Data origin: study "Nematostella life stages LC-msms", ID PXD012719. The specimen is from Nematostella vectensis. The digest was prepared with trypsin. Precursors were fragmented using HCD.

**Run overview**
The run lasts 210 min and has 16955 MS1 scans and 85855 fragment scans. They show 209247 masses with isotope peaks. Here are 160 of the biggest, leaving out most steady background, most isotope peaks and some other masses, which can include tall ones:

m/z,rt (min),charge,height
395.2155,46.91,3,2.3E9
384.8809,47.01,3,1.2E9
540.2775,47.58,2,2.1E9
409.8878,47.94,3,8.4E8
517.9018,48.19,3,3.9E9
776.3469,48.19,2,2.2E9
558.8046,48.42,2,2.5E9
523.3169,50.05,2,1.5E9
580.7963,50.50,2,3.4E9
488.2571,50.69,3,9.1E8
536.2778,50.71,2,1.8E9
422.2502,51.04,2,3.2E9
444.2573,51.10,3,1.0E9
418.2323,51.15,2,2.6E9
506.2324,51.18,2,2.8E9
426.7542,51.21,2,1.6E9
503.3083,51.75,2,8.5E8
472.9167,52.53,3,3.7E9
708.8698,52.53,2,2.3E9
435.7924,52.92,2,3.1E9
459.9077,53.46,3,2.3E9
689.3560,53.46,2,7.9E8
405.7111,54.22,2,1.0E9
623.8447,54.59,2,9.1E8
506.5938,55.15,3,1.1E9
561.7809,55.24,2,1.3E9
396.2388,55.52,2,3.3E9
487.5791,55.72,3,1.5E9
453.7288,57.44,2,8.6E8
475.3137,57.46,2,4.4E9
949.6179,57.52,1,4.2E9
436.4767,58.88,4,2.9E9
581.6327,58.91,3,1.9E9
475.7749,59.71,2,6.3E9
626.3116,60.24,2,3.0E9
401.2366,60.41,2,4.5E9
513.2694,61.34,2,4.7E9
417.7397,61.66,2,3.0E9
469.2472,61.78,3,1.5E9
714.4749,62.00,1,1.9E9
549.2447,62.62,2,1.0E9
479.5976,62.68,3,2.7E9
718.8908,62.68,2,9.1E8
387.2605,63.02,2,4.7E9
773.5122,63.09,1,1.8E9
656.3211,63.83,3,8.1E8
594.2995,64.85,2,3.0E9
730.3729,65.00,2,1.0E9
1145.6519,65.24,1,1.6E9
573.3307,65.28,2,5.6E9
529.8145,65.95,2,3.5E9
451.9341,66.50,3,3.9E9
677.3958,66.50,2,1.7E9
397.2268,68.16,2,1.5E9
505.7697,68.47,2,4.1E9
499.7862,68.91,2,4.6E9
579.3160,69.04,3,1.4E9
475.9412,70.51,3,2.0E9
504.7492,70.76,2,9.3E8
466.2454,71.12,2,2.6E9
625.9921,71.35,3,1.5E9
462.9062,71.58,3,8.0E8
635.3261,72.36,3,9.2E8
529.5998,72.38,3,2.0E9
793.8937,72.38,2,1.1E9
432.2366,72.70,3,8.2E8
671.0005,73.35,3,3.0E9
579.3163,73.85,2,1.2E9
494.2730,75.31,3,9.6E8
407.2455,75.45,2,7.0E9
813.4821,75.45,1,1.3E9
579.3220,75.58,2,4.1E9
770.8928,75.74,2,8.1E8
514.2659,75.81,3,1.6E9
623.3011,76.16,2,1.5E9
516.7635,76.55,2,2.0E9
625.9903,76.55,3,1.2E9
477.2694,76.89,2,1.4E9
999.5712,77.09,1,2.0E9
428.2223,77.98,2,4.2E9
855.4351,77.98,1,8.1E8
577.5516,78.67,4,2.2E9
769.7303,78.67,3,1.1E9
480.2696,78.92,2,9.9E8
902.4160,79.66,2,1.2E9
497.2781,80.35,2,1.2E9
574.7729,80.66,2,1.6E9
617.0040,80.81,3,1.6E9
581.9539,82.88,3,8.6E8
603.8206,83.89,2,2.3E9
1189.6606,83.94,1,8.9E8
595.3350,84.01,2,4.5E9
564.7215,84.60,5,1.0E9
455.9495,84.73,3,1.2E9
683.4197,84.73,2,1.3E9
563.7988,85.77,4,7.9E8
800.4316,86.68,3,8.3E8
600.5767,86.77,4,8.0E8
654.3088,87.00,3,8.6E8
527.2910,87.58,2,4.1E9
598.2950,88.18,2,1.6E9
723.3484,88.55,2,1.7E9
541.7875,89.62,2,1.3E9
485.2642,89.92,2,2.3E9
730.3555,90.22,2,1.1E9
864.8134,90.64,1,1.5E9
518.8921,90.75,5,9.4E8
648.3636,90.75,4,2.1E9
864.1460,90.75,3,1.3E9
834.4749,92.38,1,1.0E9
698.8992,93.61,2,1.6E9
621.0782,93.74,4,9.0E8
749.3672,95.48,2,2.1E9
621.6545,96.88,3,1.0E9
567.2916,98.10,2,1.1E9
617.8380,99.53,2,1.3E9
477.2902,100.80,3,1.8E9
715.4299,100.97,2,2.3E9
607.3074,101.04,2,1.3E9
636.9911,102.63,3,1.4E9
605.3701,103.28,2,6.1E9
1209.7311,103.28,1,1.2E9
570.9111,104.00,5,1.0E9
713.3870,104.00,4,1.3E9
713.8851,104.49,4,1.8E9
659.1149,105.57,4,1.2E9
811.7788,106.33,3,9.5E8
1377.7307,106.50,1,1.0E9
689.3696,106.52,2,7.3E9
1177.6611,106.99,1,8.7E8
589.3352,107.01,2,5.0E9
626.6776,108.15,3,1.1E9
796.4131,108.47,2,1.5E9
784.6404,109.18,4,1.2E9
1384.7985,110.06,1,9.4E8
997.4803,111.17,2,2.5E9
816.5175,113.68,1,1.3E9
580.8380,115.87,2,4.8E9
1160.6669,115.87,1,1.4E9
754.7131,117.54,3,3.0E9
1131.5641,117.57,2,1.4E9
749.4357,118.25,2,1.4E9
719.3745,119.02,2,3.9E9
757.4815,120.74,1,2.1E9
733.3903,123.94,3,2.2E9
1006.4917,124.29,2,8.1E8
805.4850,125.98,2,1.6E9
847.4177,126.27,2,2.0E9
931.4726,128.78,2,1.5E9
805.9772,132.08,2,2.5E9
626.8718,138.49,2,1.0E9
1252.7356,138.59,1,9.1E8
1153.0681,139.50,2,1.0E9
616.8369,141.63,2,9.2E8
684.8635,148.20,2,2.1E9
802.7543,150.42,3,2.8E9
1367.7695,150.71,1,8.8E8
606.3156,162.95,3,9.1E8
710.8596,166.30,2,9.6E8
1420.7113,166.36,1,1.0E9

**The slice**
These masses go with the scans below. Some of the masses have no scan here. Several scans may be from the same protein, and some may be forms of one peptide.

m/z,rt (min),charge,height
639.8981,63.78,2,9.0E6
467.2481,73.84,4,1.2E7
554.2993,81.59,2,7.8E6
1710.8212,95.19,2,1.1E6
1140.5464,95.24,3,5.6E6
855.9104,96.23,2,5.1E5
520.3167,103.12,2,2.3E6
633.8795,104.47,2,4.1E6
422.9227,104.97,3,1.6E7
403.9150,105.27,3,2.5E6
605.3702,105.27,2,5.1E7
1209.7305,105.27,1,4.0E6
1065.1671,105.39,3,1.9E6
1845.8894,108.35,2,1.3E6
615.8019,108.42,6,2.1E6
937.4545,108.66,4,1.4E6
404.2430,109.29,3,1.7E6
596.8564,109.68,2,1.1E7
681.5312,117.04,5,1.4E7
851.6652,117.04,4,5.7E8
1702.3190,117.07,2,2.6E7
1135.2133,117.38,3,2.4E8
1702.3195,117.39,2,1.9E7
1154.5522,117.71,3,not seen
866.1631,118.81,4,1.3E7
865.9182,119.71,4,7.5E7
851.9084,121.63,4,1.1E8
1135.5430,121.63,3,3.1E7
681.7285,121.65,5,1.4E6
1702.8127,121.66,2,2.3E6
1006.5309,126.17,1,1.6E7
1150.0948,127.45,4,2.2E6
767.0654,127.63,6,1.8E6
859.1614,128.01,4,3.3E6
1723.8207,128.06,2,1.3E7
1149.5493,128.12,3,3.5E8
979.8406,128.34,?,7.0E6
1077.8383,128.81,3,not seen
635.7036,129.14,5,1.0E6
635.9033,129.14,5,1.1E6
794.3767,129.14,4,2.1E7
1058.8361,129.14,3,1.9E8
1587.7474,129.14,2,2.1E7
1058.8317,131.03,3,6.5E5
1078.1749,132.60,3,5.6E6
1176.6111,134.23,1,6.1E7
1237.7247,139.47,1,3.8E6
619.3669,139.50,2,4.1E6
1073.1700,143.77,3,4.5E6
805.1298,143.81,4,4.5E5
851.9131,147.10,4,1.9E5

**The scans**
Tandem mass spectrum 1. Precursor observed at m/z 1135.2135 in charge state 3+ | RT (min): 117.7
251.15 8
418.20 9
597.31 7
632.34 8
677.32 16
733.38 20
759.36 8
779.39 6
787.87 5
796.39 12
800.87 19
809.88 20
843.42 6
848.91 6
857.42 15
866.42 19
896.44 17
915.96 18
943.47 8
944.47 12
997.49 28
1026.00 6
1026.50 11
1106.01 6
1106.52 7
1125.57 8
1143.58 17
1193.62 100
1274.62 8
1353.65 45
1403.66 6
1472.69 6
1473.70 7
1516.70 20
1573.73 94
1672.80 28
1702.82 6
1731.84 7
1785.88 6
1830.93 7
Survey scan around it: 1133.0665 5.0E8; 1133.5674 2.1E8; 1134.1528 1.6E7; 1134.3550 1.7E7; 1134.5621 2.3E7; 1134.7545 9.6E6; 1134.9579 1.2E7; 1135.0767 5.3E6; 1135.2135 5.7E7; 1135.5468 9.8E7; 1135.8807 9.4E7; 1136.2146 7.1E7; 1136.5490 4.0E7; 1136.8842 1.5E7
First choice: TKHENSVFTVMENTLVGYC(cam)PVTYTTLNER [near certain]
Assigned peaks:
418.20  y3
597.31  y10 2+
632.34  y5
677.32  y11 2+
733.38  y6
759.36  b13 2+
796.39  b7
800.87  b14-H2O 2+
809.88  b14 2+
857.42  b15-H2O 2+
866.42  b15 2+
896.44  y7
915.96  b16 2+
943.47  b8
944.47  b17 2+
997.49  y8
1026.00  b18 2+
1026.50  b9-H2O
1106.01  b19 2+
1125.57  b10-H2O
1143.58  b10
1193.62  y10
1274.62  b11
1353.65  y11
1403.66  b12
1516.70  y12
1573.73  y13
1672.80  y14
1731.84  b15
1785.88  y15

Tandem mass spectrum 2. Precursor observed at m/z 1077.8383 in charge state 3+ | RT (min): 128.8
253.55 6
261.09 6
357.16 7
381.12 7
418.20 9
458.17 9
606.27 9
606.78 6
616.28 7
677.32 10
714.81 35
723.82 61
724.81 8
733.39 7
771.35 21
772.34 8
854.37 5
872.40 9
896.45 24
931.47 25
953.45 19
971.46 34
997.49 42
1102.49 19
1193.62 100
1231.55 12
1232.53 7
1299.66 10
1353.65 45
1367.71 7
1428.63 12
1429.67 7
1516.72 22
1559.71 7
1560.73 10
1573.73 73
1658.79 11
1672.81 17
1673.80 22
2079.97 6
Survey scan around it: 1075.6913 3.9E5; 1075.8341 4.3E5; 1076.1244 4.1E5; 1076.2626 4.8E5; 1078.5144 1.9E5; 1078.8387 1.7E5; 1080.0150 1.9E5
Relative to scan 1, the neutral mass is about 172.13 Da lighter. Recurring here: scan 1's y7, y8, y10, y11, y11 2+, y12, y13 and y14. Moved by the same mass, divided by the ion's charge: scan 1's b8 to 771.35 (b6 here), b10 to 971.46 (b8 here), b11 to 1102.49 (b9 here), b12 to 1231.55 (b10 here), b14 2+ to 723.82 (b12 2+ here).
First choice: H(cam)ENSVFTVMENTLVGYC(cam)PVTYTTLNER [toss-up]; alternatively (cam)-HENSVFTVMENTLVGYC(cam)PVTYTTLNER [long shot]; alternatively HE(cam)NSVFTVMENTLVGYC(cam)PVTYTTLNER [long shot]
Assigned peaks under the best match:
261.09  int. ME
357.16  int. C(cam)PV
381.12  int. GYC(cam)
418.20  y3
606.27  b5-H2O
616.28  b10 2+
677.32  y11 2+
714.81  b12-H2O 2+
723.82  b12 2+
733.39  y6
771.35  b6
854.37  b7-H2O
872.40  b7
896.45  y7
953.45  b8-H2O
971.46  b8
997.49  y8
1102.49  b9
1193.62  y10
1231.55  b10
1353.65  y11
1428.63  b12-H2O
1516.72  y12
1559.71  b13
1560.73  b13 M+1
1573.73  y13
1658.79  b14
1672.81  y14
1673.80  y14 M+1

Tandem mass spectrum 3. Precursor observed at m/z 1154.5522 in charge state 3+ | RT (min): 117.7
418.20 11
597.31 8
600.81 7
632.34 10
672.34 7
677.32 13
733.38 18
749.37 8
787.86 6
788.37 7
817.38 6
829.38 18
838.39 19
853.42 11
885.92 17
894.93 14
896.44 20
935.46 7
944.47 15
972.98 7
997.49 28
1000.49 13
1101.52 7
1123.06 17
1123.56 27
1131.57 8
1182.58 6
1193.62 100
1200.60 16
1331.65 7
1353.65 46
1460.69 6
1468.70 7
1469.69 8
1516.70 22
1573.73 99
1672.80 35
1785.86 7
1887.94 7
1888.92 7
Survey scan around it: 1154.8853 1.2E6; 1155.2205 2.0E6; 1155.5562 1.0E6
First choice: TK(ac)HENSVFTVM(ox)ENTLVGYC(cam)PVTYTTLNER [long shot]; alternatively (ac)-TKHENSVFTVM(ox)ENTLVGYC(cam)PVTYTTLNER [long shot]
Assigned peaks under the best match:
418.20  y3
597.31  y10 2+
632.34  y5
677.32  y11 2+
733.38  y6
788.37  b13 2+
896.44  y7
935.46  y16-NH3 2+
997.49  y8
1193.62  y10
1353.65  y11
1516.70  y12
1573.73  y13
1672.80  y14
1785.86  y15
1888.92  b16

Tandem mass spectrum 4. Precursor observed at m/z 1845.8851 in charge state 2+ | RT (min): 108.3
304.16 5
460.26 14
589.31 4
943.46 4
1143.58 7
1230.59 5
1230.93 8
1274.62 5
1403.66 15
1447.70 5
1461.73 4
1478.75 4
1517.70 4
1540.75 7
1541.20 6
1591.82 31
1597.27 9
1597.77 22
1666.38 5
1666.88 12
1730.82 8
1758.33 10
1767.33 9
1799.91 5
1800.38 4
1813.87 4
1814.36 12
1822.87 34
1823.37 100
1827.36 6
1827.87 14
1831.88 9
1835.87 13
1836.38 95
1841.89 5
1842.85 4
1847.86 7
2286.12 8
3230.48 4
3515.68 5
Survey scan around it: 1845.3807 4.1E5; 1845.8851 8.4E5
First choice: TKHENSVFTVMEN(deam)TLVGYC(cam)PVTYTTLNERER isolated at M+1 [likely]; alternatively TKHENSVFTVMENTLVGYC(cam)PVTYTTLN(deam)ERER isolated at M+1 [long shot]
Assigned peaks under the best match:
304.16  y2
460.26  y3
589.31  y4
943.46  b8
1143.58  b10
1274.62  b11
1403.66  b12
1447.70  y24 2+
1461.73  y12-NH3
1478.75  y12
1540.75  y26 2+
1597.77  y27 2+
1730.82  y29 2+
1758.33  b30 2+
1813.87  b16-H2O
1831.88  b16
1836.38  precursor-H2O 2+
3230.48  b28
3515.68  b30

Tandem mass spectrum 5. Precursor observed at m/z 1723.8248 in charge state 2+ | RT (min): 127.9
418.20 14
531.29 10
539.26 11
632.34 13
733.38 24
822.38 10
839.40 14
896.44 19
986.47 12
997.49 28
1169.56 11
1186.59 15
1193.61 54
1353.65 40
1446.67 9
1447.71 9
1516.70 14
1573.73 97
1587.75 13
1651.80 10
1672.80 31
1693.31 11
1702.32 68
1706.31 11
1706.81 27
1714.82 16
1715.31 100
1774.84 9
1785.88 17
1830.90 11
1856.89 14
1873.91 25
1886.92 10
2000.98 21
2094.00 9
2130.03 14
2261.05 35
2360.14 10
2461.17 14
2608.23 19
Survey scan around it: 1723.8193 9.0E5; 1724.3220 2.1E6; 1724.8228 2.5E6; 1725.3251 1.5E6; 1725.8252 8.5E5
Against scan 1, this peptide measures about 43.02 Da heavier. The peaks in common include that scan's y7, y8, y10, y11, y12, y13, y14 and y15. Moved by the same mass: that scan's b7 to 839.40, b8 to 986.47, b10 to 1186.59, b12 to 1446.67, b15 to 1774.84.
First choice: (carb)-TKHENSVFTVMENTLVGYC(cam)PVTYTTLNER [very likely]
Assigned peaks:
418.20  y3
531.29  y4
539.26  b4
632.34  y5
733.38  y6
822.38  b7-NH3
839.40  b7
896.44  y7
986.47  b8
997.49  y8
1169.56  b10-NH3
1186.59  b10
1193.61  y10
1353.65  y11
1446.67  b12
1516.70  y12
1573.73  y13
1587.75  y27 2+
1651.80  y28 2+
1672.80  y14
1714.82  precursor-H2O 2+
1715.31  precursor-NH3 2+
1774.84  b15
1785.88  y15
1856.89  b16-NH3
1873.91  b16
1886.92  y16
2000.98  y17
2094.00  b18
2130.03  y18
2261.05  y19
2360.14  y20
2461.17  y21
2608.23  y22

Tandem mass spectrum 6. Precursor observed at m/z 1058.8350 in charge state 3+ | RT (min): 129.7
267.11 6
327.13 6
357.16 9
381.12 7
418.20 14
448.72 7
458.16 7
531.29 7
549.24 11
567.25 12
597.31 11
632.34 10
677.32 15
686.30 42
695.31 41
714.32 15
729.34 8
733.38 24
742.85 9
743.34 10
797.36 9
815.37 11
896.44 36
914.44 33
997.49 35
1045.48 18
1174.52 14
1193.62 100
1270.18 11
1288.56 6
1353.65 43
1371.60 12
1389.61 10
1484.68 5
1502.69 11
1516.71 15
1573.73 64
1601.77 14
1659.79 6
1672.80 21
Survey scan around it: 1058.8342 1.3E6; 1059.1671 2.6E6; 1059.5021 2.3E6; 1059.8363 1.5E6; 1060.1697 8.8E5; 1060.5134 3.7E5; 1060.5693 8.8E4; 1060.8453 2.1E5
Against scan 1, the neutral mass is about 229.14 Da lighter. The peaks in common include that scan's y8, y10, y10 2+, y11, y11 2+, y12, y13 and y14. Moved by the same mass: scan 1's b7 to 567.25 (b5 here), b8 to 714.32 (b6 here), b10 to 914.44 (b8 here), b11 to 1045.48 (b9 here), b12 to 1174.52 (b10 here).
First choice: HENSVFTVMENTLVGYC(cam)PVTYTTLNER [near certain]
Assigned peaks:
267.11  b2
357.16  int. C(cam)PV
418.20  y3
448.72  b8-H2O 2+
531.29  y4
549.24  b5-H2O
567.25  b5
597.31  y10 2+
632.34  y5
677.32  y11 2+
686.30  b12-H2O 2+
695.31  b12 2+
714.32  b6
733.38  y6
742.85  b13-H2O 2+
743.34  b13-NH3 2+
797.36  b7-H2O
815.37  b7
914.44  b8
997.49  y8
1045.48  b9
1174.52  b10
1193.62  y10
1288.56  b11
1353.65  y11
1371.60  b12-H2O
1389.61  b12
1484.68  b13-H2O
1502.69  b13
1516.71  y12
1573.73  y13
1601.77  b14
1672.80  y14

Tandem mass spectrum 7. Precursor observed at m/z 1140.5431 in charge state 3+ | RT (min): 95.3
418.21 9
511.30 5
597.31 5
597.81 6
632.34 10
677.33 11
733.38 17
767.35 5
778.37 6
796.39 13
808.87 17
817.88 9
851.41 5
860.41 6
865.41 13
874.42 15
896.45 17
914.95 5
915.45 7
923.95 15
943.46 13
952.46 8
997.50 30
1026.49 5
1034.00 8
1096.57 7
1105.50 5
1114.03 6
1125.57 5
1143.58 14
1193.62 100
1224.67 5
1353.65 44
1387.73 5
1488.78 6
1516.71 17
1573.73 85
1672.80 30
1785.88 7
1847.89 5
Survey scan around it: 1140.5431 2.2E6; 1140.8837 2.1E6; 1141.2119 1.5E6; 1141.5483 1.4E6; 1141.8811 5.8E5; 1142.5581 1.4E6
Relative to scan 1, the neutral mass is about 15.99 Da heavier. Shared peaks include that scan's y10, y10 2+, y11, y11 2+, y12, y13, y14 and y15. Shifted by that mass, divided by the ion's charge: scan 1's b13 2+ to 767.35, b14 2+ to 817.88, b15 2+ to 874.42, b16 2+ to 923.95, b17 2+ to 952.46.
First choice: TKHENSVFTVM(ox)ENTLVGYC(cam)PVTYTTLNER [near certain]
Assigned peaks:
418.21  y3
597.31  y10 2+
597.81  y10 2+ M+1
632.34  y5
677.33  y11 2+
733.38  y6
767.35  b13 2+
796.39  b7
808.87  b14-H2O 2+
817.88  b14 2+
865.41  b15-H2O 2+
874.42  b15 2+
896.45  y7
914.95  b16-H2O 2+
915.45  b16-NH3 2+
923.95  b16 2+
943.46  b8
952.46  b17 2+
997.50  y8
1026.49  b9-H2O
1034.00  b18 2+
1096.57  y9
1105.50  b19-NH3 2+
1125.57  b10-H2O
1143.58  b10
1193.62  y10
1353.65  y11
1516.71  y12
1573.73  y13
1672.80  y14
1785.88  y15

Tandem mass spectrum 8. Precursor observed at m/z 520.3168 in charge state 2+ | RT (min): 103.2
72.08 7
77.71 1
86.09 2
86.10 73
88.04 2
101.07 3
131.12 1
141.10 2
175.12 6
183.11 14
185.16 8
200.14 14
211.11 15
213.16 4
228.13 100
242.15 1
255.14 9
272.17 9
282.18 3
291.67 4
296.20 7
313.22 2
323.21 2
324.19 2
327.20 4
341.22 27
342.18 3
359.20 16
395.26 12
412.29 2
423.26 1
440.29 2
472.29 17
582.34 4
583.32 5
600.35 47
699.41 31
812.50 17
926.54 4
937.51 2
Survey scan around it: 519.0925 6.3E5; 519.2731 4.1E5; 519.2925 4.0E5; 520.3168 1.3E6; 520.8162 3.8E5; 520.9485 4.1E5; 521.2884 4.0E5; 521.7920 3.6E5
First choice: LNLVQISPR [near certain]
Assigned peaks:
72.08  immonium V
86.10  immonium L/I
101.07  immonium Q
175.12  y1
185.16  int. LV-CO
200.14  a2
211.11  b2-NH3
213.16  int. LV
228.13  b2
242.15  int. QI
255.14  y2-NH3
272.17  y2
291.67  y5-H2O 2+
313.22  a3
323.21  b3-H2O
324.19  b3-NH3
327.20  int. NLV
341.22  b3
342.18  y3-NH3
359.20  y3
412.29  a4
423.26  b4-NH3
440.29  b4
472.29  y4
582.34  y5-H2O
583.32  y5-NH3
600.35  y5
699.41  y6
812.50  y7
926.54  y8

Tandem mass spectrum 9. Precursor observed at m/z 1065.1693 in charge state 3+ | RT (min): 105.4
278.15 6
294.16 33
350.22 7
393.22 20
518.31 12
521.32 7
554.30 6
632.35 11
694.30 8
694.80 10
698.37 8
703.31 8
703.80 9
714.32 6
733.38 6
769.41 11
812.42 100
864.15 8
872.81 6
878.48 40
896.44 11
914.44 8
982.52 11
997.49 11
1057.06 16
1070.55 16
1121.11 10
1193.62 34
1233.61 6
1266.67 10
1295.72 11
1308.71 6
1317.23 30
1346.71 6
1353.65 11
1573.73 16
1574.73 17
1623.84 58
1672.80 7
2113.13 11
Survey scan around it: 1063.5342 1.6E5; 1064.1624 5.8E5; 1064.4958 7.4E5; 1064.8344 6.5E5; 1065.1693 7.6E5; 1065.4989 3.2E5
First choice: HENSVFTVM(ox)ENTLVGYC(cam)PVTYTTLNER isolated at M+3 [very likely]
Assigned peaks:
694.30  b12-H2O 2+
694.80  b12-H2O 2+ M+1
703.31  b12 2+
703.80  b12 2+ M+1
714.32  b6
733.38  y6
896.44  y7
914.44  b8
997.49  y8
1193.62  y10
1353.65  y11
1573.73  y13
1574.73  y13 M+1
1672.80  y14

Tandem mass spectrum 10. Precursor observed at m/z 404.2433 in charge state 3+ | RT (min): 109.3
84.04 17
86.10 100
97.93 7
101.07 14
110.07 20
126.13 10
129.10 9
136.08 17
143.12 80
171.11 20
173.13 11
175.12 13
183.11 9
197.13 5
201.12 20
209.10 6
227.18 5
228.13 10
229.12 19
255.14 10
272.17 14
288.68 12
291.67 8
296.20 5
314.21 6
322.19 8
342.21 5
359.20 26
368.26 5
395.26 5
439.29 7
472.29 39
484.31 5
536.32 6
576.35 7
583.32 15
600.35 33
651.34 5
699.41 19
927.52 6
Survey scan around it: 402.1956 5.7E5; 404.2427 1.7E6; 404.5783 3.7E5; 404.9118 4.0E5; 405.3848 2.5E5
Against scan 8, this peptide measures about 171.09 Da heavier. Recurring here: that scan's y1, y2, y3, y4, y5 and y6.
First choice: GILN(deam)LVQISPR [very likely]
Assigned peaks:
84.04  immonium Q-NH3
86.10  immonium L/I
101.07  immonium Q
143.12  a2
171.11  b2
173.13  int. IS-CO
175.12  y1
183.11  int. IS-H2O
201.12  int. IS
227.18  int. IL
228.13  y4-NH3 2+
229.12  int. LN(deam)
255.14  y2-NH3
272.17  y2
291.67  y5-H2O 2+
359.20  y3
472.29  y4
583.32  y5-NH3
600.35  y5
699.41  y6
927.52  y8

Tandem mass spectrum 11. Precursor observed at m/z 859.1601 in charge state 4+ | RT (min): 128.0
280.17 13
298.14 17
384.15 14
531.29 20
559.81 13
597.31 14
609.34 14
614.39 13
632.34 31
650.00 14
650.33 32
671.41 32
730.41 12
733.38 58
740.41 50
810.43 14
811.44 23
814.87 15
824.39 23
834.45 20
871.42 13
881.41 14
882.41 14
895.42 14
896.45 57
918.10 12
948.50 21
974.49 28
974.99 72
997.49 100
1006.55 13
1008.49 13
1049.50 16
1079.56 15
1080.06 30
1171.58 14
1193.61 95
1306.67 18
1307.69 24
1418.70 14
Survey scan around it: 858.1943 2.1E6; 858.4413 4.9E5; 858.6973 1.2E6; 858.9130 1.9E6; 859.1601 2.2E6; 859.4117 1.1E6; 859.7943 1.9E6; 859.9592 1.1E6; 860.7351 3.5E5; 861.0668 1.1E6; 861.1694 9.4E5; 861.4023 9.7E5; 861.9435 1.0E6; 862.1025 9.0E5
First choice: TK(me)HENSVFTVM(ox)ENTLVGYC(cam)PVTYTTLNER [long shot]; alternatively TKHENSVFTVM(ox)E(me)NTLVGYC(cam)PVTYTTLNER [long shot]; alternatively TKHE(me)NSVFTVM(ox)ENTLVGYC(cam)PVTYTTLNER [long shot]
Assigned peaks under the best match:
531.29  y4
597.31  y10 2+
632.34  y5
733.38  y6
896.45  y7
997.49  y8
1193.61  y10

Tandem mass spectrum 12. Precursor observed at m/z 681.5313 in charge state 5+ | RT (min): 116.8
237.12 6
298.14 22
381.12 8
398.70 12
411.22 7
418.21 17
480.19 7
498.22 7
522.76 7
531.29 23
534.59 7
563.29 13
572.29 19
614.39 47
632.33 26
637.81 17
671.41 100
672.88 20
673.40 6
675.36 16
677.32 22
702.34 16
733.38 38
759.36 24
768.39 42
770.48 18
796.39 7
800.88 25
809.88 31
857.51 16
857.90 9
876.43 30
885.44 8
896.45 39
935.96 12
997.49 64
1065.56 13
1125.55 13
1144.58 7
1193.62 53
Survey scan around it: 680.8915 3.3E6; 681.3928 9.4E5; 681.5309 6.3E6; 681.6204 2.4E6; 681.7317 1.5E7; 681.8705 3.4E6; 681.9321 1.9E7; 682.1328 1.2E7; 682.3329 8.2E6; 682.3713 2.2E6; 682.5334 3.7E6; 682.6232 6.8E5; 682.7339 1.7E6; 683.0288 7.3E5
The same neutral mass as scan 1, in a different charge state. Shared peaks include that scan's b14 2+, y3, y5, y6, y7, y8, y10 and y11 2+.
First choice: TKHENSVFTVMENTLVGYC(cam)PVTYTTLNER [near certain]
Assigned peaks:
381.12  int. GYC(cam)
398.70  b7 2+
418.21  y3
480.19  int. VGYC(cam)
522.76  b9 2+
531.29  y4
563.29  b10-H2O 2+
572.29  b10 2+
632.33  y5
637.81  b11 2+
677.32  y11 2+
702.34  b12 2+
733.38  y6
759.36  b13 2+
796.39  b7
800.88  b14-H2O 2+
809.88  b14 2+
857.90  b15-NH3 2+
896.45  y7
935.96  b17-NH3 2+
997.49  y8
1193.62  y10

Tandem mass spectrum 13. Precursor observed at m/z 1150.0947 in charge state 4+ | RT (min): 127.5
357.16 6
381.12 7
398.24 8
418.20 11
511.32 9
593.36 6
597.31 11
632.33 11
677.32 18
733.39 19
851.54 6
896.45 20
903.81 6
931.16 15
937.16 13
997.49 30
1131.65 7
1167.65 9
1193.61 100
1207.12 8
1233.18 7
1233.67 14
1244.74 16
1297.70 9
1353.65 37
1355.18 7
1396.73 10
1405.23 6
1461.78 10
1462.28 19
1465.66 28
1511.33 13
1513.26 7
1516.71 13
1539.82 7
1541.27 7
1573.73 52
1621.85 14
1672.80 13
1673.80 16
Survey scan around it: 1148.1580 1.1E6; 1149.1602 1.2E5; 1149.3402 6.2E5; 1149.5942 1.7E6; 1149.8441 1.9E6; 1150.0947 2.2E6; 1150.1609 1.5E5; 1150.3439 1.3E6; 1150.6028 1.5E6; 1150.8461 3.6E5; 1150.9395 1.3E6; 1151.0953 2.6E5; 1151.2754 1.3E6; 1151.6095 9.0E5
First choice: GILNLVQISPRTKHENSVFTVMENTLVGYC(cam)PVTYTTLNER isolated at M+3 [very likely]
Assigned peaks:
357.16  int. C(cam)PV
381.12  int. GYC(cam)
398.24  b4
418.20  y3
511.32  b5
593.36  b6-NH3
597.31  y10 2+
632.33  y5
677.32  y11 2+
733.39  y6
851.54  b8
896.45  y7
937.16  b25 3+
997.49  y8
1167.65  b21 2+
1193.61  y10
1233.18  b22 2+
1233.67  b22 2+ M+1
1297.70  b23 2+
1353.65  y11
1396.73  b25-NH3 2+
1405.23  b25 2+
1461.78  b26 2+
1462.28  b26 2+ M+1
1511.33  b27 2+
1516.71  y12
1539.82  b28 2+
1573.73  y13
1672.80  y14
1673.80  y14 M+1

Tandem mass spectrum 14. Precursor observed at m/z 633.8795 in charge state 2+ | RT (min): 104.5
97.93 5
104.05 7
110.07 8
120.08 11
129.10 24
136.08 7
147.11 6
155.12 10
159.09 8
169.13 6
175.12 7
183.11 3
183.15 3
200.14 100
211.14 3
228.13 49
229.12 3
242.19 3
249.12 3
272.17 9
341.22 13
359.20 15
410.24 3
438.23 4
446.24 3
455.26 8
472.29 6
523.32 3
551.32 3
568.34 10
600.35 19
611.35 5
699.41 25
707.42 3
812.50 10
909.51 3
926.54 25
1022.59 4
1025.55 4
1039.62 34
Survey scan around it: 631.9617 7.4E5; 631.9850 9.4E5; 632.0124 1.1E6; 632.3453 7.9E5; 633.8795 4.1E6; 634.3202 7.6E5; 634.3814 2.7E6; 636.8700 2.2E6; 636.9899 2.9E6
Against scan 10, this peptide measures about 56.04 Da heavier. Shared peaks include scan 10's y1, y2, y3, y4, y5 and y6.
First choice: (cam)-GILNLVQISPR [toss-up]
Assigned peaks:
175.12  y1
200.14  a2
228.13  b2
272.17  y2
341.22  b3
359.20  y3
438.23  b4-NH3
455.26  b4
472.29  y4
551.32  b5-NH3
568.34  b5
600.35  y5
699.41  y6
812.50  y7
909.51  y8-NH3
926.54  y8
1022.59  y9-NH3
1039.62  y9

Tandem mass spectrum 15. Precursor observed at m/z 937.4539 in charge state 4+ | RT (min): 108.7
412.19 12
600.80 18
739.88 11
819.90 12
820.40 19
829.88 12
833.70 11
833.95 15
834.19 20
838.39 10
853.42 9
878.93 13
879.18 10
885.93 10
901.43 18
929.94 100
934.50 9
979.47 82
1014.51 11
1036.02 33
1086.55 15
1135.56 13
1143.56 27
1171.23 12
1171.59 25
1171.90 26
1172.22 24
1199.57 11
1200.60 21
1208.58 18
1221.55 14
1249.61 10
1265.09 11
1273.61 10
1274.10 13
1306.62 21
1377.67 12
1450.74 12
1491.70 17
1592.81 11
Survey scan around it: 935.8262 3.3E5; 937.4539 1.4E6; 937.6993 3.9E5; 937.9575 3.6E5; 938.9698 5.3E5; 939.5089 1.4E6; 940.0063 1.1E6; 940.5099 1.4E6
First choice: TK(cm)HENSVFTVMENTLVGYC(cam)PVTYTTLNERER [long shot]
Assigned peaks:
739.88  y12 2+
819.90  y13 2+
820.40  y13 2+ M+1
829.88  b14-H2O 2+
901.43  y14 2+
929.94  y15 2+
979.47  y16 2+
1036.02  y17 2+
1086.55  y18 2+
1143.56  y19 2+
1199.57  y20-NH3 2+
1265.09  y21-NH3 2+
1273.61  y21 2+

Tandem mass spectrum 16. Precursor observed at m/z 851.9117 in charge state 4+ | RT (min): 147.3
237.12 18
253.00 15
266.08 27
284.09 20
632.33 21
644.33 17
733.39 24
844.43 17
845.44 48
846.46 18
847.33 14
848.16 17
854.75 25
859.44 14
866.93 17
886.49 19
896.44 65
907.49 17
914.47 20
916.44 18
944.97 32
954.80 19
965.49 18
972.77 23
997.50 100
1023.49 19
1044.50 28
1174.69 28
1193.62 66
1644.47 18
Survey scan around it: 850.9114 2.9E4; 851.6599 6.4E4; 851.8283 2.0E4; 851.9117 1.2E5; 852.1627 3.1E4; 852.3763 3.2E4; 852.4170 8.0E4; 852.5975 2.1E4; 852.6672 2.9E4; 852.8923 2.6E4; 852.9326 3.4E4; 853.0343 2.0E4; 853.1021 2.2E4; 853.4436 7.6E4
Against scan 12, this peptide measures about 1.00 Da heavier. Shared peaks include scan 12's y5, y6, y7, y8 and y10.
First choice: TKHENSVFTVMEN(deam)TLVGYC(cam)PVTYTTLNER [toss-up]; alternatively TKHEN(deam)SVFTVMENTLVGYC(cam)PVTYTTLNER [long shot]; alternatively TKHENSVFTVMENTLVGYC(cam)PVTYTTLNER isolated at M+1 [long shot]
Assigned peaks under the best match:
632.33  y5
733.39  y6
866.93  b15 2+
896.44  y7
916.44  b16 2+
944.97  b17 2+
997.50  y8
1044.50  b9
1193.62  y10

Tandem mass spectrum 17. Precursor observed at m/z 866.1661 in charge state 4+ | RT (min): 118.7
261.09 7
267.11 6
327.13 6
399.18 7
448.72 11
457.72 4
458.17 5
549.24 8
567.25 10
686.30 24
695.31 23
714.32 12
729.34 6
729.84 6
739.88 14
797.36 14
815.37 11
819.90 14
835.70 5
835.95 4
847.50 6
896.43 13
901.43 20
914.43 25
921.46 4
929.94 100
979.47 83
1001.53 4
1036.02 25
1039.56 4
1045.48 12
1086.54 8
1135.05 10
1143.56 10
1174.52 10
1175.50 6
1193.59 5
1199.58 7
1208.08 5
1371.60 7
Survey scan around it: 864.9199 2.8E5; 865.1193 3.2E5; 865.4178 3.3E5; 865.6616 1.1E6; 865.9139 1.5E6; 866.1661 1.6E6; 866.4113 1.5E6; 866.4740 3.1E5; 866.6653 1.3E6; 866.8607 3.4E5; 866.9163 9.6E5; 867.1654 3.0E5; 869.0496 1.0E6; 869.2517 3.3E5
First choice: HENSVFTVMENTLVGYC(cam)PVTYTTLNERER isolated at M+2 [near certain]
Assigned peaks:
261.09  int. ME
267.11  b2
399.18  b7-H2O 2+
448.72  b8-H2O 2+
457.72  b8 2+
549.24  b5-H2O
567.25  b5
686.30  b12-H2O 2+
695.31  b12 2+
714.32  b6
739.88  y12 2+
797.36  b7-H2O
815.37  b7
819.90  y13 2+
896.43  b8-H2O
901.43  y14 2+
914.43  b8
929.94  y15 2+
979.47  y16 2+
1036.02  y17 2+
1045.48  b9
1086.54  y18 2+
1135.05  y19-NH3 2+
1143.56  y19 2+
1174.52  b10
1208.08  y20 2+
1371.60  b12-H2O

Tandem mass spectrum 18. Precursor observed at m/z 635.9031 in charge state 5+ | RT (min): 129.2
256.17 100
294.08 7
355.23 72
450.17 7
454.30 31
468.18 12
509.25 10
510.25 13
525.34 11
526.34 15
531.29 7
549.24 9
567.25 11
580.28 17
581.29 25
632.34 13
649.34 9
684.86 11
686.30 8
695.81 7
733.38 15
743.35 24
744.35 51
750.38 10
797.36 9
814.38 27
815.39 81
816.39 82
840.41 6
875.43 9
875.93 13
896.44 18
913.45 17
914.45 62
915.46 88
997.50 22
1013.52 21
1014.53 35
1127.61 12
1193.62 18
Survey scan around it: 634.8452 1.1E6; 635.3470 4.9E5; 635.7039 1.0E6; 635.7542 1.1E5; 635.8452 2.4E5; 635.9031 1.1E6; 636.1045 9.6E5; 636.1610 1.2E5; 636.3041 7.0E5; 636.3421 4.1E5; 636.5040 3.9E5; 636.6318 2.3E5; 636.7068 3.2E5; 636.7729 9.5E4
First choice: HENSVFTVMENTLVGYC(cam)PVTYTTLNER isolated at M+1 [likely]; alternatively HENSVFTVMEN(deam)TLVGYC(cam)PVTYTTLNER [long shot]
Assigned peaks under the best match:
450.17  b4-H2O
468.18  b4
531.29  y4
549.24  b5-H2O
567.25  b5
632.34  y5
686.30  b12-H2O 2+
733.38  y6
743.35  b13-NH3 2+
797.36  b7-H2O
896.44  y7
997.50  y8
1193.62  y10

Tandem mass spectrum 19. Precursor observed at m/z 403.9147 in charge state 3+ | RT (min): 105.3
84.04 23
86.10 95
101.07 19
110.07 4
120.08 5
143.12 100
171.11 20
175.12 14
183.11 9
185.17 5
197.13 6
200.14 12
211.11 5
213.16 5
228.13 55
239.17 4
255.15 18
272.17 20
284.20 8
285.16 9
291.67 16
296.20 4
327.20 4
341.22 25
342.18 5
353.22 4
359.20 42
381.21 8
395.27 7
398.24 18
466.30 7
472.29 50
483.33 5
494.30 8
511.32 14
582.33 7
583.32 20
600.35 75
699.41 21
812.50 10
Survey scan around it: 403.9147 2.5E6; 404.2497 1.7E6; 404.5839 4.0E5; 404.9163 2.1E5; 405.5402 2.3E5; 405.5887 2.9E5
Relative to scan 10, the neutral mass is about 0.99 Da lighter. The peaks in common include that scan's b2, y1, y2, y3, y4, y5 and y6.
First choice: GILNLVQISPR [near certain]
Assigned peaks:
84.04  immonium Q-NH3
86.10  immonium L/I
101.07  immonium Q
143.12  a2
171.11  b2
175.12  y1
185.17  int. LV-CO
213.16  int. LV
228.13  y4-NH3 2+
255.15  y2-NH3
272.17  y2
284.20  b3
291.67  y5-H2O 2+
327.20  int. NLV
341.22  int. ILN
342.18  y3-NH3
359.20  y3
381.21  b4-NH3
398.24  b4
472.29  y4
483.33  a5
494.30  b5-NH3
511.32  b5
582.33  y5-H2O
583.32  y5-NH3
600.35  y5
699.41  y6
812.50  y7

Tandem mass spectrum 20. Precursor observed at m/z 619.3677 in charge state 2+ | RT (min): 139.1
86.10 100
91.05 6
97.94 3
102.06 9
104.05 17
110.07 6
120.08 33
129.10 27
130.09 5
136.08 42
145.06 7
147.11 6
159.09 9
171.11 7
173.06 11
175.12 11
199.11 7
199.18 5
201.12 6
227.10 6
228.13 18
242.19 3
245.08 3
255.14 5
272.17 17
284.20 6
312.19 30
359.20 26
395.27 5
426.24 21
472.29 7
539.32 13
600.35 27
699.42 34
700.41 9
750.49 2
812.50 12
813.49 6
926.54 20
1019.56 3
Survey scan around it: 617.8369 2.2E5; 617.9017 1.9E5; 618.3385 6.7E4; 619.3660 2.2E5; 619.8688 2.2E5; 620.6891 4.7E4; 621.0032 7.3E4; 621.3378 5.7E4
Against scan 19, this peptide measures about 28.00 Da heavier. The peaks in common include scan 19's y1, y2, y3, y4, y5, y6 and y7. Moved by the same mass: scan 19's b2 to 199.11, b3 to 312.19, b4 to 426.24, b5 to 539.32.
First choice: (fo)-GILNLVQISPR [very likely]
Assigned peaks:
86.10  immonium L/I
171.11  a2
175.12  y1
199.11  b2
201.12  int. IS
228.13  int. LN
255.14  y2-NH3
272.17  y2
284.20  a3
312.19  b3
359.20  y3
426.24  b4
472.29  y4
539.32  b5
600.35  y5
699.42  y6
812.50  y7
926.54  y8

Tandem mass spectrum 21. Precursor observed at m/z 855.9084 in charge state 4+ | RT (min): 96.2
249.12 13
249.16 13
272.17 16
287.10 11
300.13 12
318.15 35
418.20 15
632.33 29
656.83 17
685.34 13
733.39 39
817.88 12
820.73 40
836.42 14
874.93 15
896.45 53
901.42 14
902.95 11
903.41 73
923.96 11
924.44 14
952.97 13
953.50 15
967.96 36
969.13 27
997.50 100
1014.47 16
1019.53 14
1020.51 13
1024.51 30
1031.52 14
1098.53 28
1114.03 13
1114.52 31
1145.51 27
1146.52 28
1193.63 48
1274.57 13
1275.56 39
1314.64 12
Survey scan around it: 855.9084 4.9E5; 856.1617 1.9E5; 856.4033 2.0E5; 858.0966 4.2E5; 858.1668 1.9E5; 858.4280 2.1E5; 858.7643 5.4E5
First choice: TKHENSVFTVM(ox)ENTLVGYC(cam)PVTYTTLNER isolated at M+1 [long shot]; alternatively TKHENSVFTVM(ox)EN(deam)TLVGYC(cam)PVTYTTLNER [long shot]; alternatively TKHEN(deam)SVFTVM(ox)ENTLVGYC(cam)PVTYTTLNER [long shot]
Assigned peaks under the best match:
418.20  y3
632.33  y5
733.39  y6
817.88  b14 2+
896.45  y7
923.96  b16 2+
997.50  y8
1114.03  b19 2+
1114.52  b19 2+ M+1
1193.63  y10

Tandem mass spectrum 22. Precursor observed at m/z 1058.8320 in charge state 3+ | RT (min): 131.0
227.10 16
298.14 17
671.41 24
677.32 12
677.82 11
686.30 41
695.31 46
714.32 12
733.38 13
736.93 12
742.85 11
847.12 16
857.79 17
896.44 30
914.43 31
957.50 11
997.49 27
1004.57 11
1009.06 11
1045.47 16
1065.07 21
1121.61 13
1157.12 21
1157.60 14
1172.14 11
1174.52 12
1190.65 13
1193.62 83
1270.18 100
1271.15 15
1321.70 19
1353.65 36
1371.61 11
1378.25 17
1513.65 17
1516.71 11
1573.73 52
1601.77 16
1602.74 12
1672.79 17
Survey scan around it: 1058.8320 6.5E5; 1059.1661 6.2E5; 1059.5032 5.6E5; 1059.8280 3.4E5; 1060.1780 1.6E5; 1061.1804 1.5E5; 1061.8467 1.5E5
Same precursor as scan 6. The peaks in common include that scan's y6, y8, y10, y11, y11 2+, y12, y13 and y14.
First choice: HENSVFTVMENTLVGYC(cam)PVTYTTLNER [near certain]
Assigned peaks:
677.32  y11 2+
686.30  b12-H2O 2+
695.31  b12 2+
714.32  b6
733.38  y6
742.85  b13-H2O 2+
914.43  b8
997.49  y8
1045.47  b9
1174.52  b10
1193.62  y10
1353.65  y11
1516.71  y12
1573.73  y13
1601.77  b14
1672.79  y14

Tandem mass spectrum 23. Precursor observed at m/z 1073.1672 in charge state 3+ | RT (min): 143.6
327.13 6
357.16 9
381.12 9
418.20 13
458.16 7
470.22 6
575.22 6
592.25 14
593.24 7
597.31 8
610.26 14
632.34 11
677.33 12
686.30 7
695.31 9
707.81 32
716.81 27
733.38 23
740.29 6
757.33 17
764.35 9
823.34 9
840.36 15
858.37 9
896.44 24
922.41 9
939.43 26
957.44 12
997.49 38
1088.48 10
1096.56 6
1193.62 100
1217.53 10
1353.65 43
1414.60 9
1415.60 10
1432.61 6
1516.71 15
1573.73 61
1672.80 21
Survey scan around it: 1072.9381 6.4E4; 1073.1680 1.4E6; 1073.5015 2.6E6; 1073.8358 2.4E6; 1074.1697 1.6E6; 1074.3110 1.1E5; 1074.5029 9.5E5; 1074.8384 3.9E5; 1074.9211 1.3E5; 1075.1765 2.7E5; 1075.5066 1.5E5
Against scan 6, the neutral mass is about 43.00 Da heavier. Shared peaks include scan 6's y8, y10, y10 2+, y11, y11 2+, y12, y13 and y14. Moved by the same mass: scan 6's b5 to 610.26, b6 to 757.33, b7 to 858.37, b8 to 957.44, b9 to 1088.48.
First choice: (carb)-HENSVFTVMENTLVGYC(cam)PVTYTTLNER [very likely]
Assigned peaks:
357.16  int. C(cam)PV
381.12  int. GYC(cam)
418.20  y3
470.22  b8-H2O 2+
592.25  b5-H2O
597.31  y10 2+
610.26  b5
632.34  y5
677.33  y11 2+
707.81  b12-H2O 2+
716.81  b12 2+
733.38  y6
740.29  b6-NH3
757.33  b6
764.35  b13-H2O 2+
840.36  b7-H2O
858.37  b7
896.44  y7
939.43  b8-H2O
957.44  b8
997.49  y8
1088.48  b9
1096.56  y9
1193.62  y10
1217.53  b10
1353.65  y11
1414.60  b12-H2O
1415.60  b12-NH3
1432.61  b12
1516.71  y12
1573.73  y13
1672.80  y14

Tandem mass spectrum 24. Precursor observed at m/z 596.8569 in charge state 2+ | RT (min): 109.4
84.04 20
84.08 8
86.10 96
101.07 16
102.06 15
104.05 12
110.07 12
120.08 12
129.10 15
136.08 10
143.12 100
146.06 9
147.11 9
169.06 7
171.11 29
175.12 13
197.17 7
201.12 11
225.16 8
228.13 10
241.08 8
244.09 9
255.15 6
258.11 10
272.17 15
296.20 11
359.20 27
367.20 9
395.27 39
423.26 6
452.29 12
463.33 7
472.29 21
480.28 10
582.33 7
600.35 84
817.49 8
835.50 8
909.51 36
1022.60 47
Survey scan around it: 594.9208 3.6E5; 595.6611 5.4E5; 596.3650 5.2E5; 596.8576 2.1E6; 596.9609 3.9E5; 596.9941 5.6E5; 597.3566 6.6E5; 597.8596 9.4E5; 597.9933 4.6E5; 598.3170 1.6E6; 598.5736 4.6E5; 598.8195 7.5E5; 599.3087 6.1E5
Compared with scan 19, this peptide measures about 17.02 Da lighter. Recurring here: scan 19's b2, y1, y2, y3, y4 and y5.
First choice: GILN(-nh3)LVQISPR [likely]
Assigned peaks:
84.04  immonium Q-NH3
86.10  immonium L/I
101.07  immonium Q
143.12  a2
171.11  b2
175.12  y1
201.12  int. IS
228.13  int. VQ
255.15  y2-NH3
272.17  y2
359.20  y3
472.29  y4
582.33  y5-H2O
600.35  y5
909.51  y8
1022.60  y9

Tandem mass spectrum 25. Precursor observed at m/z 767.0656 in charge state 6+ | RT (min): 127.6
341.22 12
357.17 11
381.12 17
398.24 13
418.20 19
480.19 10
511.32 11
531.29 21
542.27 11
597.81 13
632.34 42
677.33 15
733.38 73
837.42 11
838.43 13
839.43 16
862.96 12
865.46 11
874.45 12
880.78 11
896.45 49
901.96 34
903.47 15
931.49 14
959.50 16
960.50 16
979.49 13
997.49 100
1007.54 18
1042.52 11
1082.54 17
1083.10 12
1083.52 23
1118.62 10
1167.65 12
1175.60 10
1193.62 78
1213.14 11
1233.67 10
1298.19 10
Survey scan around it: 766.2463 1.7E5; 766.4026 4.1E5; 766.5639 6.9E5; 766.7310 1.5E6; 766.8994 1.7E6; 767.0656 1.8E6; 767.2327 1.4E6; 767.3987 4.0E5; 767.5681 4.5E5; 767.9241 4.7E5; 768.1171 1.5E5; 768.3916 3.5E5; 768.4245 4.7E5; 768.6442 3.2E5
First choice: GILNLVQISPRTKHENSVFTVMENTLVGYC(cam)PVTYTTLNER isolated at M+3 [likely]; alternatively GILNLVQISPRTKHEN(deam)SVFTVMENTLVGYC(cam)PVTYTTLNER isolated at M+2 [long shot]
Assigned peaks under the best match:
341.22  int. ILN
381.12  int. GYC(cam)
398.24  b4
418.20  y3
480.19  int. VGYC(cam)
511.32  b5
531.29  y4
632.34  y5
677.33  y11 2+
733.38  y6
865.46  b23 3+
896.45  y7
903.47  b24 3+
979.49  y8-H2O
997.49  y8
1167.65  b21 2+
1175.60  y10-H2O
1193.62  y10

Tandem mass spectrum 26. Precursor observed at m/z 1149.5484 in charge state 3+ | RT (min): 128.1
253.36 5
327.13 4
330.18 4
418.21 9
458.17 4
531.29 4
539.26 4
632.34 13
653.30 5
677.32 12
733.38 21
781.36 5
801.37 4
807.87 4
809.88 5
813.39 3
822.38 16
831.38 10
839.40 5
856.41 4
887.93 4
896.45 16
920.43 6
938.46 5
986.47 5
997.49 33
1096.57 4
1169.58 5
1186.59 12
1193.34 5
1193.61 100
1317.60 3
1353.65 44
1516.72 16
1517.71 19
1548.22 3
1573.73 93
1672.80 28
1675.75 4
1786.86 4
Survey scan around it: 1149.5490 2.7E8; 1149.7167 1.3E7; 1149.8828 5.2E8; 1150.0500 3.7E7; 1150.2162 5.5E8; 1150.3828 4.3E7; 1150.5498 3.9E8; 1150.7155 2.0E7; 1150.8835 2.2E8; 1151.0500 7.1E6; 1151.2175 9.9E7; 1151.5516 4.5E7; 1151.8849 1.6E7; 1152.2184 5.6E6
The same neutral mass as scan 5, in a different charge state and at about the same time. A modification may sit on another residue here, which would move the fragments between the two sites. Shared peaks include that scan's y6, y7, y8, y10, y11, y12, y13 and y14.
First choice: TK(carb)HENSVFTVMENTLVGYC(cam)PVTYTTLNER [toss-up]; alternatively (carb)-TKHENSVFTVMENTLVGYC(cam)PVTYTTLNER [long shot]
Assigned peaks under the best match:
418.21  y3
531.29  y4
539.26  b4
632.34  y5
653.30  b5
677.32  y11 2+
733.38  y6
822.38  b7-NH3
831.38  b14 2+
839.40  b7
887.93  b15 2+
896.45  y7
986.47  b8
997.49  y8
1096.57  y9
1186.59  b10
1193.61  y10
1353.65  y11
1516.72  y12
1517.71  y12 M+1
1573.73  y13
1672.80  y14

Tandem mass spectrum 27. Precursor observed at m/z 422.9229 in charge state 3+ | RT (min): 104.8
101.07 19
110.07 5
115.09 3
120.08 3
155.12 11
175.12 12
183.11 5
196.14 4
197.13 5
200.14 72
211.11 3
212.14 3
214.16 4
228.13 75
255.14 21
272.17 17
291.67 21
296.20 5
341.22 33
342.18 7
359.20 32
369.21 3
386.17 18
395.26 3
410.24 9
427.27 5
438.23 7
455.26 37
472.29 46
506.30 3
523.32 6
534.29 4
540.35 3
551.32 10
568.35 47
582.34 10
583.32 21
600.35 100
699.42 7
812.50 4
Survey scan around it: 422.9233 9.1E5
Relative to scan 19, this peptide measures about 57.02 Da heavier. Recurring here: that scan's y1, y2, y3, y4, y5, y6 and y7. Moved by the same mass: that scan's b2 to 228.13, b3 to 341.22, b4 to 455.26, b5 to 568.35.
First choice: (cam)-GILNLVQISPR [likely]
Assigned peaks:
101.07  immonium Q
175.12  y1
200.14  a2
228.13  b2
255.14  y2-NH3
272.17  y2
291.67  y5-H2O 2+
341.22  b3
342.18  y3-NH3
359.20  y3
427.27  a4
438.23  b4-NH3
455.26  b4
472.29  y4
540.35  a5
551.32  b5-NH3
568.35  b5
582.34  y5-H2O
583.32  y5-NH3
600.35  y5
699.42  y6
812.50  y7

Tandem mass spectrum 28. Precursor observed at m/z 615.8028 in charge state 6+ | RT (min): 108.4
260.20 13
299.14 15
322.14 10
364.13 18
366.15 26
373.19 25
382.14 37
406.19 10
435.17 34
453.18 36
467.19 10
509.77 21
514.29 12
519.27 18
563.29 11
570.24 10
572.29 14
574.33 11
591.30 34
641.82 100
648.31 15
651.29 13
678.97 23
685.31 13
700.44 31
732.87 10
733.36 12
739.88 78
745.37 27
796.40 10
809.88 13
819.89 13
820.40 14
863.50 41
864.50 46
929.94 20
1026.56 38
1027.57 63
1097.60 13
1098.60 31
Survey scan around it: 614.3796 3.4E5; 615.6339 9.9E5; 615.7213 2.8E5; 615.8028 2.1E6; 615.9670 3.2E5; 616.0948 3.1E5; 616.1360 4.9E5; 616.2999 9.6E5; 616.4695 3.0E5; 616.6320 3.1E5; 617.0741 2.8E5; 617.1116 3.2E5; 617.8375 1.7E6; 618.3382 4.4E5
First choice: TKHENSVFTVMENTLVGYC(cam)PVTYTTLNERER isolated at M+1 [very likely]
Assigned peaks:
509.77  y8 2+
563.29  b10-H2O 2+
572.29  b10 2+
591.30  y9 2+
641.82  y10 2+
739.88  y12 2+
796.40  b7
809.88  b14 2+
819.89  y13 2+
820.40  y13 2+ M+1
929.94  y15 2+

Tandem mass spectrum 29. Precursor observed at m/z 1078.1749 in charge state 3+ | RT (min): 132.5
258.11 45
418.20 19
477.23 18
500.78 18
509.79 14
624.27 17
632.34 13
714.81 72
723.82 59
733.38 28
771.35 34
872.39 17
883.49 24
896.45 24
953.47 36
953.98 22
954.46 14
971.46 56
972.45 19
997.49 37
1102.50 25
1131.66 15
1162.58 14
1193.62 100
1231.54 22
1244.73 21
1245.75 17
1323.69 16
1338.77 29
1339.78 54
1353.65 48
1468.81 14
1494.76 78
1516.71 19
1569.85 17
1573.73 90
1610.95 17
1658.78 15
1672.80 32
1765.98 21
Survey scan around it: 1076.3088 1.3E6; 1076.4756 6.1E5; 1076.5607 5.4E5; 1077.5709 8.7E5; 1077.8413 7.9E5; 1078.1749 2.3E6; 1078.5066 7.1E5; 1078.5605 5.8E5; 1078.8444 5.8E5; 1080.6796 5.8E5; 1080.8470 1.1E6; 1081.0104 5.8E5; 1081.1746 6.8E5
First choice: no peptide assigned

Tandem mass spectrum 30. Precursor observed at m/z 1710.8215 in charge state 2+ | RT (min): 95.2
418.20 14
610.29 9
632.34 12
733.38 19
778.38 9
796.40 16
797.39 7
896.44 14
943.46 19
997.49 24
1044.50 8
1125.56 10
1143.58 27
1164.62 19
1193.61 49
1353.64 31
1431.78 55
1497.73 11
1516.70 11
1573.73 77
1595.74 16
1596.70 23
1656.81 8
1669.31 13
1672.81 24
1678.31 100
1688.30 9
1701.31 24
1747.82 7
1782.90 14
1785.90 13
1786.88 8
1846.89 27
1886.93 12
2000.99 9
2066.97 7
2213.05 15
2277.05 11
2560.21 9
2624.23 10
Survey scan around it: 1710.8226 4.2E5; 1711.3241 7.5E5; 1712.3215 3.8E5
First choice: TKHENSVFTVM(ox)ENTLVGYC(cam)PVTYTTLNER isolated at M+1 [near certain]
Assigned peaks:
418.20  y3
610.29  b5
632.34  y5
733.38  y6
778.38  b7-H2O
796.40  b7
896.44  y7
943.46  b8
997.49  y8
1044.50  b9
1125.56  b10-H2O
1143.58  b10
1193.61  y10
1353.64  y11
1516.70  y12
1573.73  y13
1595.74  y27 2+
1672.81  y14
1678.31  precursor-CH4SO 2+
1701.31  precursor-H2O 2+
1747.82  b15
1782.90  b16-CH4SO
1785.90  y15
1846.89  b16
1886.93  y16
2000.99  y17
2066.97  b18
2213.05  y19-CH4SO
2277.05  y19
2624.23  y22

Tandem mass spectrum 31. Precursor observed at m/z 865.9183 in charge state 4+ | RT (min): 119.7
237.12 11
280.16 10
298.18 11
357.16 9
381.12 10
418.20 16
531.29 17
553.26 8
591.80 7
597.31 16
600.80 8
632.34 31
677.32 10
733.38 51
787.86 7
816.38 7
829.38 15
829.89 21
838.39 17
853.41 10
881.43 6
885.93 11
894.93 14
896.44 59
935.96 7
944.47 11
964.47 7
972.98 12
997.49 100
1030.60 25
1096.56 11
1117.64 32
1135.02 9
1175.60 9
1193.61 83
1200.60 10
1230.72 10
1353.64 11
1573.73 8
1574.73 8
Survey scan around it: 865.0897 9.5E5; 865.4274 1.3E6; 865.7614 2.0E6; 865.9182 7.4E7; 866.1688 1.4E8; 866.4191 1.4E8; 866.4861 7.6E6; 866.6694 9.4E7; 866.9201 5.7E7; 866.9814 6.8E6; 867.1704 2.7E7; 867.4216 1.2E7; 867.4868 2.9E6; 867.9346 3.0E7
First choice: TKH(cam)ENSVFTVMENTLVGYC(cam)PVTYTTLNER [long shot]; alternatively TK(cam)HENSVFTVMENTLVGYC(cam)PVTYTTLNER [long shot]; alternatively (cam)-TKHENSVFTVMENTLVGYC(cam)PVTYTTLNER [long shot]; alternatively TKHE(cam)NSVFTVMENTLVGYC(cam)PVTYTTLNER [long shot]
Assigned peaks under the best match:
280.16  int. PVT-H2O
298.18  int. PVT
357.16  int. C(cam)PV
381.12  int. GYC(cam)
418.20  y3
531.29  y4
591.80  b10-H2O 2+
597.31  y10 2+
600.80  b10 2+
632.34  y5
677.32  y11 2+
733.38  y6
787.86  b13 2+
829.38  b14-H2O 2+
829.89  b14-H2O 2+ M+1
838.39  b14 2+
853.41  b7
885.93  b15-H2O 2+
894.93  b15 2+
896.44  y7
935.96  b16-NH3 2+
944.47  b16 2+
964.47  b17-NH3 2+
972.98  b17 2+
997.49  y8
1096.56  y9
1175.60  y10-H2O
1193.61  y10
1200.60  b10
1353.64  y11
1573.73  y13
1574.73  b13

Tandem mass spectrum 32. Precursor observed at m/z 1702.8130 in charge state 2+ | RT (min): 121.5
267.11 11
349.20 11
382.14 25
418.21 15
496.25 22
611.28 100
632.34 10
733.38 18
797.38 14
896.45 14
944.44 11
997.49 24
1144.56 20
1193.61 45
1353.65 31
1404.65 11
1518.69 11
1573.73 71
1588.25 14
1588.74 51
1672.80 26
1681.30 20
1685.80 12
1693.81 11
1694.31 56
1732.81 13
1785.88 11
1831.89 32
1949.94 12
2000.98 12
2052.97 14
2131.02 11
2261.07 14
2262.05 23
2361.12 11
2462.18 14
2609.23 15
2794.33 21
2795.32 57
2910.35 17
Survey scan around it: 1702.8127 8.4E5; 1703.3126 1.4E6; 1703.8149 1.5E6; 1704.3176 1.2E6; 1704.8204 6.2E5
Compared with scan 12, the neutral mass is about 0.99 Da heavier. Recurring here: scan 12's y3, y5, y6, y7, y8 and y10. Shifted by that mass: that scan's b7 to 797.38.
First choice: TKHEN(deam)SVFTVMENTLVGYC(cam)PVTYTTLNER [near certain]
Assigned peaks:
267.11  int. HE
349.20  b3-H2O
382.14  int. HEN(deam)
418.21  y3
496.25  b4
611.28  b5
632.34  y5
733.38  y6
797.38  b7
896.45  y7
944.44  b8
997.49  y8
1144.56  b10
1193.61  y10
1353.65  y11
1404.65  b12
1518.69  b13
1573.73  y13
1588.25  y27 2+
1588.74  y27 2+ M+1
1672.80  y14
1693.81  precursor-H2O 2+
1694.31  precursor-NH3 2+
1732.81  b15
1785.88  y15
1831.89  b16
2000.98  y17
2261.07  y19
2262.05  y19 M+1
2794.33  y24
2795.32  y24 M+1

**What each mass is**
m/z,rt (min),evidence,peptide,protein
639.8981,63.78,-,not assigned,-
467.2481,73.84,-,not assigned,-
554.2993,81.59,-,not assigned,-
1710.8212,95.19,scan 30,TKHENSVFTVM(ox)ENTLVGYC(cam)PVTYTTLNER isolated at M+1,Vitellogenin (A7S177)
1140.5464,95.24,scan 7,TKHENSVFTVM(ox)ENTLVGYC(cam)PVTYTTLNER,Vitellogenin (A7S177)
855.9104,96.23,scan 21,TKHENSVFTVM(ox)ENTLVGYC(cam)PVTYTTLNER isolated at M+1 (only a guess),"Vitellogenin (A7S177), if the peptide is right"
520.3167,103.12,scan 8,LNLVQISPR,Vitellogenin (A7S177)
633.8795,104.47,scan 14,(cam)-GILNLVQISPR (uncertain),"Vitellogenin (A7S177), if the peptide is right"
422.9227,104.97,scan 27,(cam)-GILNLVQISPR (uncertain),"Vitellogenin (A7S177), if the peptide is right"
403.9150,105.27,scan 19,GILNLVQISPR,Vitellogenin (A7S177)
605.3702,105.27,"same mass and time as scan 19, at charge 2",GILNLVQISPR,Vitellogenin (A7S177)
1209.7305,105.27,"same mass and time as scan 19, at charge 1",GILNLVQISPR,Vitellogenin (A7S177)
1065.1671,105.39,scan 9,HENSVFTVM(ox)ENTLVGYC(cam)PVTYTTLNER isolated at M+3,Vitellogenin (A7S177)
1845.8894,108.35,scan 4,TKHENSVFTVMEN(deam)TLVGYC(cam)PVTYTTLNERER isolated at M+1 (uncertain),Vitellogenin (A7S177)
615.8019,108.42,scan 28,TKHENSVFTVMENTLVGYC(cam)PVTYTTLNERER isolated at M+1,Vitellogenin (A7S177)
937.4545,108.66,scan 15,TK(cm)HENSVFTVMENTLVGYC(cam)PVTYTTLNERER (only a guess),"Vitellogenin (A7S177), if the peptide is right"
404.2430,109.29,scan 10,GILN(deam)LVQISPR,Vitellogenin (A7S177)
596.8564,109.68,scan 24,GILN(-nh3)LVQISPR (uncertain),"Vitellogenin (A7S177), if the peptide is right"
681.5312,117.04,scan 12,TKHENSVFTVMENTLVGYC(cam)PVTYTTLNER,Vitellogenin (A7S177)
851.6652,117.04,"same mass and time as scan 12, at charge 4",TKHENSVFTVMENTLVGYC(cam)PVTYTTLNER,Vitellogenin (A7S177)
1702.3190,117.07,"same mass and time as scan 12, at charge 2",TKHENSVFTVMENTLVGYC(cam)PVTYTTLNER,Vitellogenin (A7S177)
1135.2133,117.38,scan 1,TKHENSVFTVMENTLVGYC(cam)PVTYTTLNER,Vitellogenin (A7S177)
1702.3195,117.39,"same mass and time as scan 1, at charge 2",TKHENSVFTVMENTLVGYC(cam)PVTYTTLNER,Vitellogenin (A7S177)
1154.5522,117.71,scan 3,TK(ac)HENSVFTVM(ox)ENTLVGYC(cam)PVTYTTLNER (only a guess),"Vitellogenin (A7S177), if the peptide is right"
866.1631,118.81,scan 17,HENSVFTVMENTLVGYC(cam)PVTYTTLNERER isolated at M+2,Vitellogenin (A7S177)
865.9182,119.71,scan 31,TKH(cam)ENSVFTVMENTLVGYC(cam)PVTYTTLNER (only a guess),"Vitellogenin (A7S177), if the peptide is right"
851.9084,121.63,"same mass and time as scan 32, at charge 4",TKHEN(deam)SVFTVMENTLVGYC(cam)PVTYTTLNER,Vitellogenin (A7S177)
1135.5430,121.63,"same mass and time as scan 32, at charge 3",TKHEN(deam)SVFTVMENTLVGYC(cam)PVTYTTLNER,Vitellogenin (A7S177)
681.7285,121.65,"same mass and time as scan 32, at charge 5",TKHEN(deam)SVFTVMENTLVGYC(cam)PVTYTTLNER,Vitellogenin (A7S177)
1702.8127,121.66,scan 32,TKHEN(deam)SVFTVMENTLVGYC(cam)PVTYTTLNER,Vitellogenin (A7S177)
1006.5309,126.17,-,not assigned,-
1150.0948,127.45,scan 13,GILNLVQISPRTKHENSVFTVMENTLVGYC(cam)PVTYTTLNER isolated at M+3,Vitellogenin (A7S177)
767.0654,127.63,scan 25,GILNLVQISPRTKHENSVFTVMENTLVGYC(cam)PVTYTTLNER isolated at M+3 (uncertain),Vitellogenin (A7S177)
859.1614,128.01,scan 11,TK(me)HENSVFTVM(ox)ENTLVGYC(cam)PVTYTTLNER (only a guess),"Vitellogenin (A7S177), if the peptide is right"
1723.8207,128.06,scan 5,(carb)-TKHENSVFTVMENTLVGYC(cam)PVTYTTLNER,Vitellogenin (A7S177)
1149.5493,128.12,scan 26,TK(carb)HENSVFTVMENTLVGYC(cam)PVTYTTLNER (site uncertain),Vitellogenin (A7S177)
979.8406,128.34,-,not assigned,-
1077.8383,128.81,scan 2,H(cam)ENSVFTVMENTLVGYC(cam)PVTYTTLNER (uncertain),"Vitellogenin (A7S177), if the peptide is right"
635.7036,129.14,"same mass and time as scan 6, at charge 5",HENSVFTVMENTLVGYC(cam)PVTYTTLNER,Vitellogenin (A7S177)
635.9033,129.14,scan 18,HENSVFTVMENTLVGYC(cam)PVTYTTLNER isolated at M+1 (uncertain),Vitellogenin (A7S177)
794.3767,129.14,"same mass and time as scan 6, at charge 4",HENSVFTVMENTLVGYC(cam)PVTYTTLNER,Vitellogenin (A7S177)
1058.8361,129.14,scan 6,HENSVFTVMENTLVGYC(cam)PVTYTTLNER,Vitellogenin (A7S177)
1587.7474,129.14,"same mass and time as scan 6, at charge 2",HENSVFTVMENTLVGYC(cam)PVTYTTLNER,Vitellogenin (A7S177)
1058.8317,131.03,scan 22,HENSVFTVMENTLVGYC(cam)PVTYTTLNER,Vitellogenin (A7S177)
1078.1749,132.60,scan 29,not assigned,-
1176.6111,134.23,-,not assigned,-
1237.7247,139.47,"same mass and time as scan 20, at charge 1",(fo)-GILNLVQISPR,Vitellogenin (A7S177)
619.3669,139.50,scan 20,(fo)-GILNLVQISPR,Vitellogenin (A7S177)
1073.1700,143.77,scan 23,(carb)-HENSVFTVMENTLVGYC(cam)PVTYTTLNER,Vitellogenin (A7S177)
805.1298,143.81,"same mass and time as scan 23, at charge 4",(carb)-HENSVFTVMENTLVGYC(cam)PVTYTTLNER,Vitellogenin (A7S177)
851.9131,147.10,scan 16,TKHENSVFTVMEN(deam)TLVGYC(cam)PVTYTTLNER (uncertain),"Vitellogenin (A7S177), if the peptide is right"

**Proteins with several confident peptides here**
- Scans 1, 4, 5, 6, 7, 8, 9, 10, 12, 13, 17, 18, 19, 20, 22, 23, 25, 26, 28, 30 and 32: 7 peptides of Vitellogenin (NEMVEDRAFT_v1g205229, A7S177). These scans cover residues 206-247 of its 1488 residues. Scans 2, 3, 11, 14, 15, 16, 21, 24, 27 and 31 may belong here too.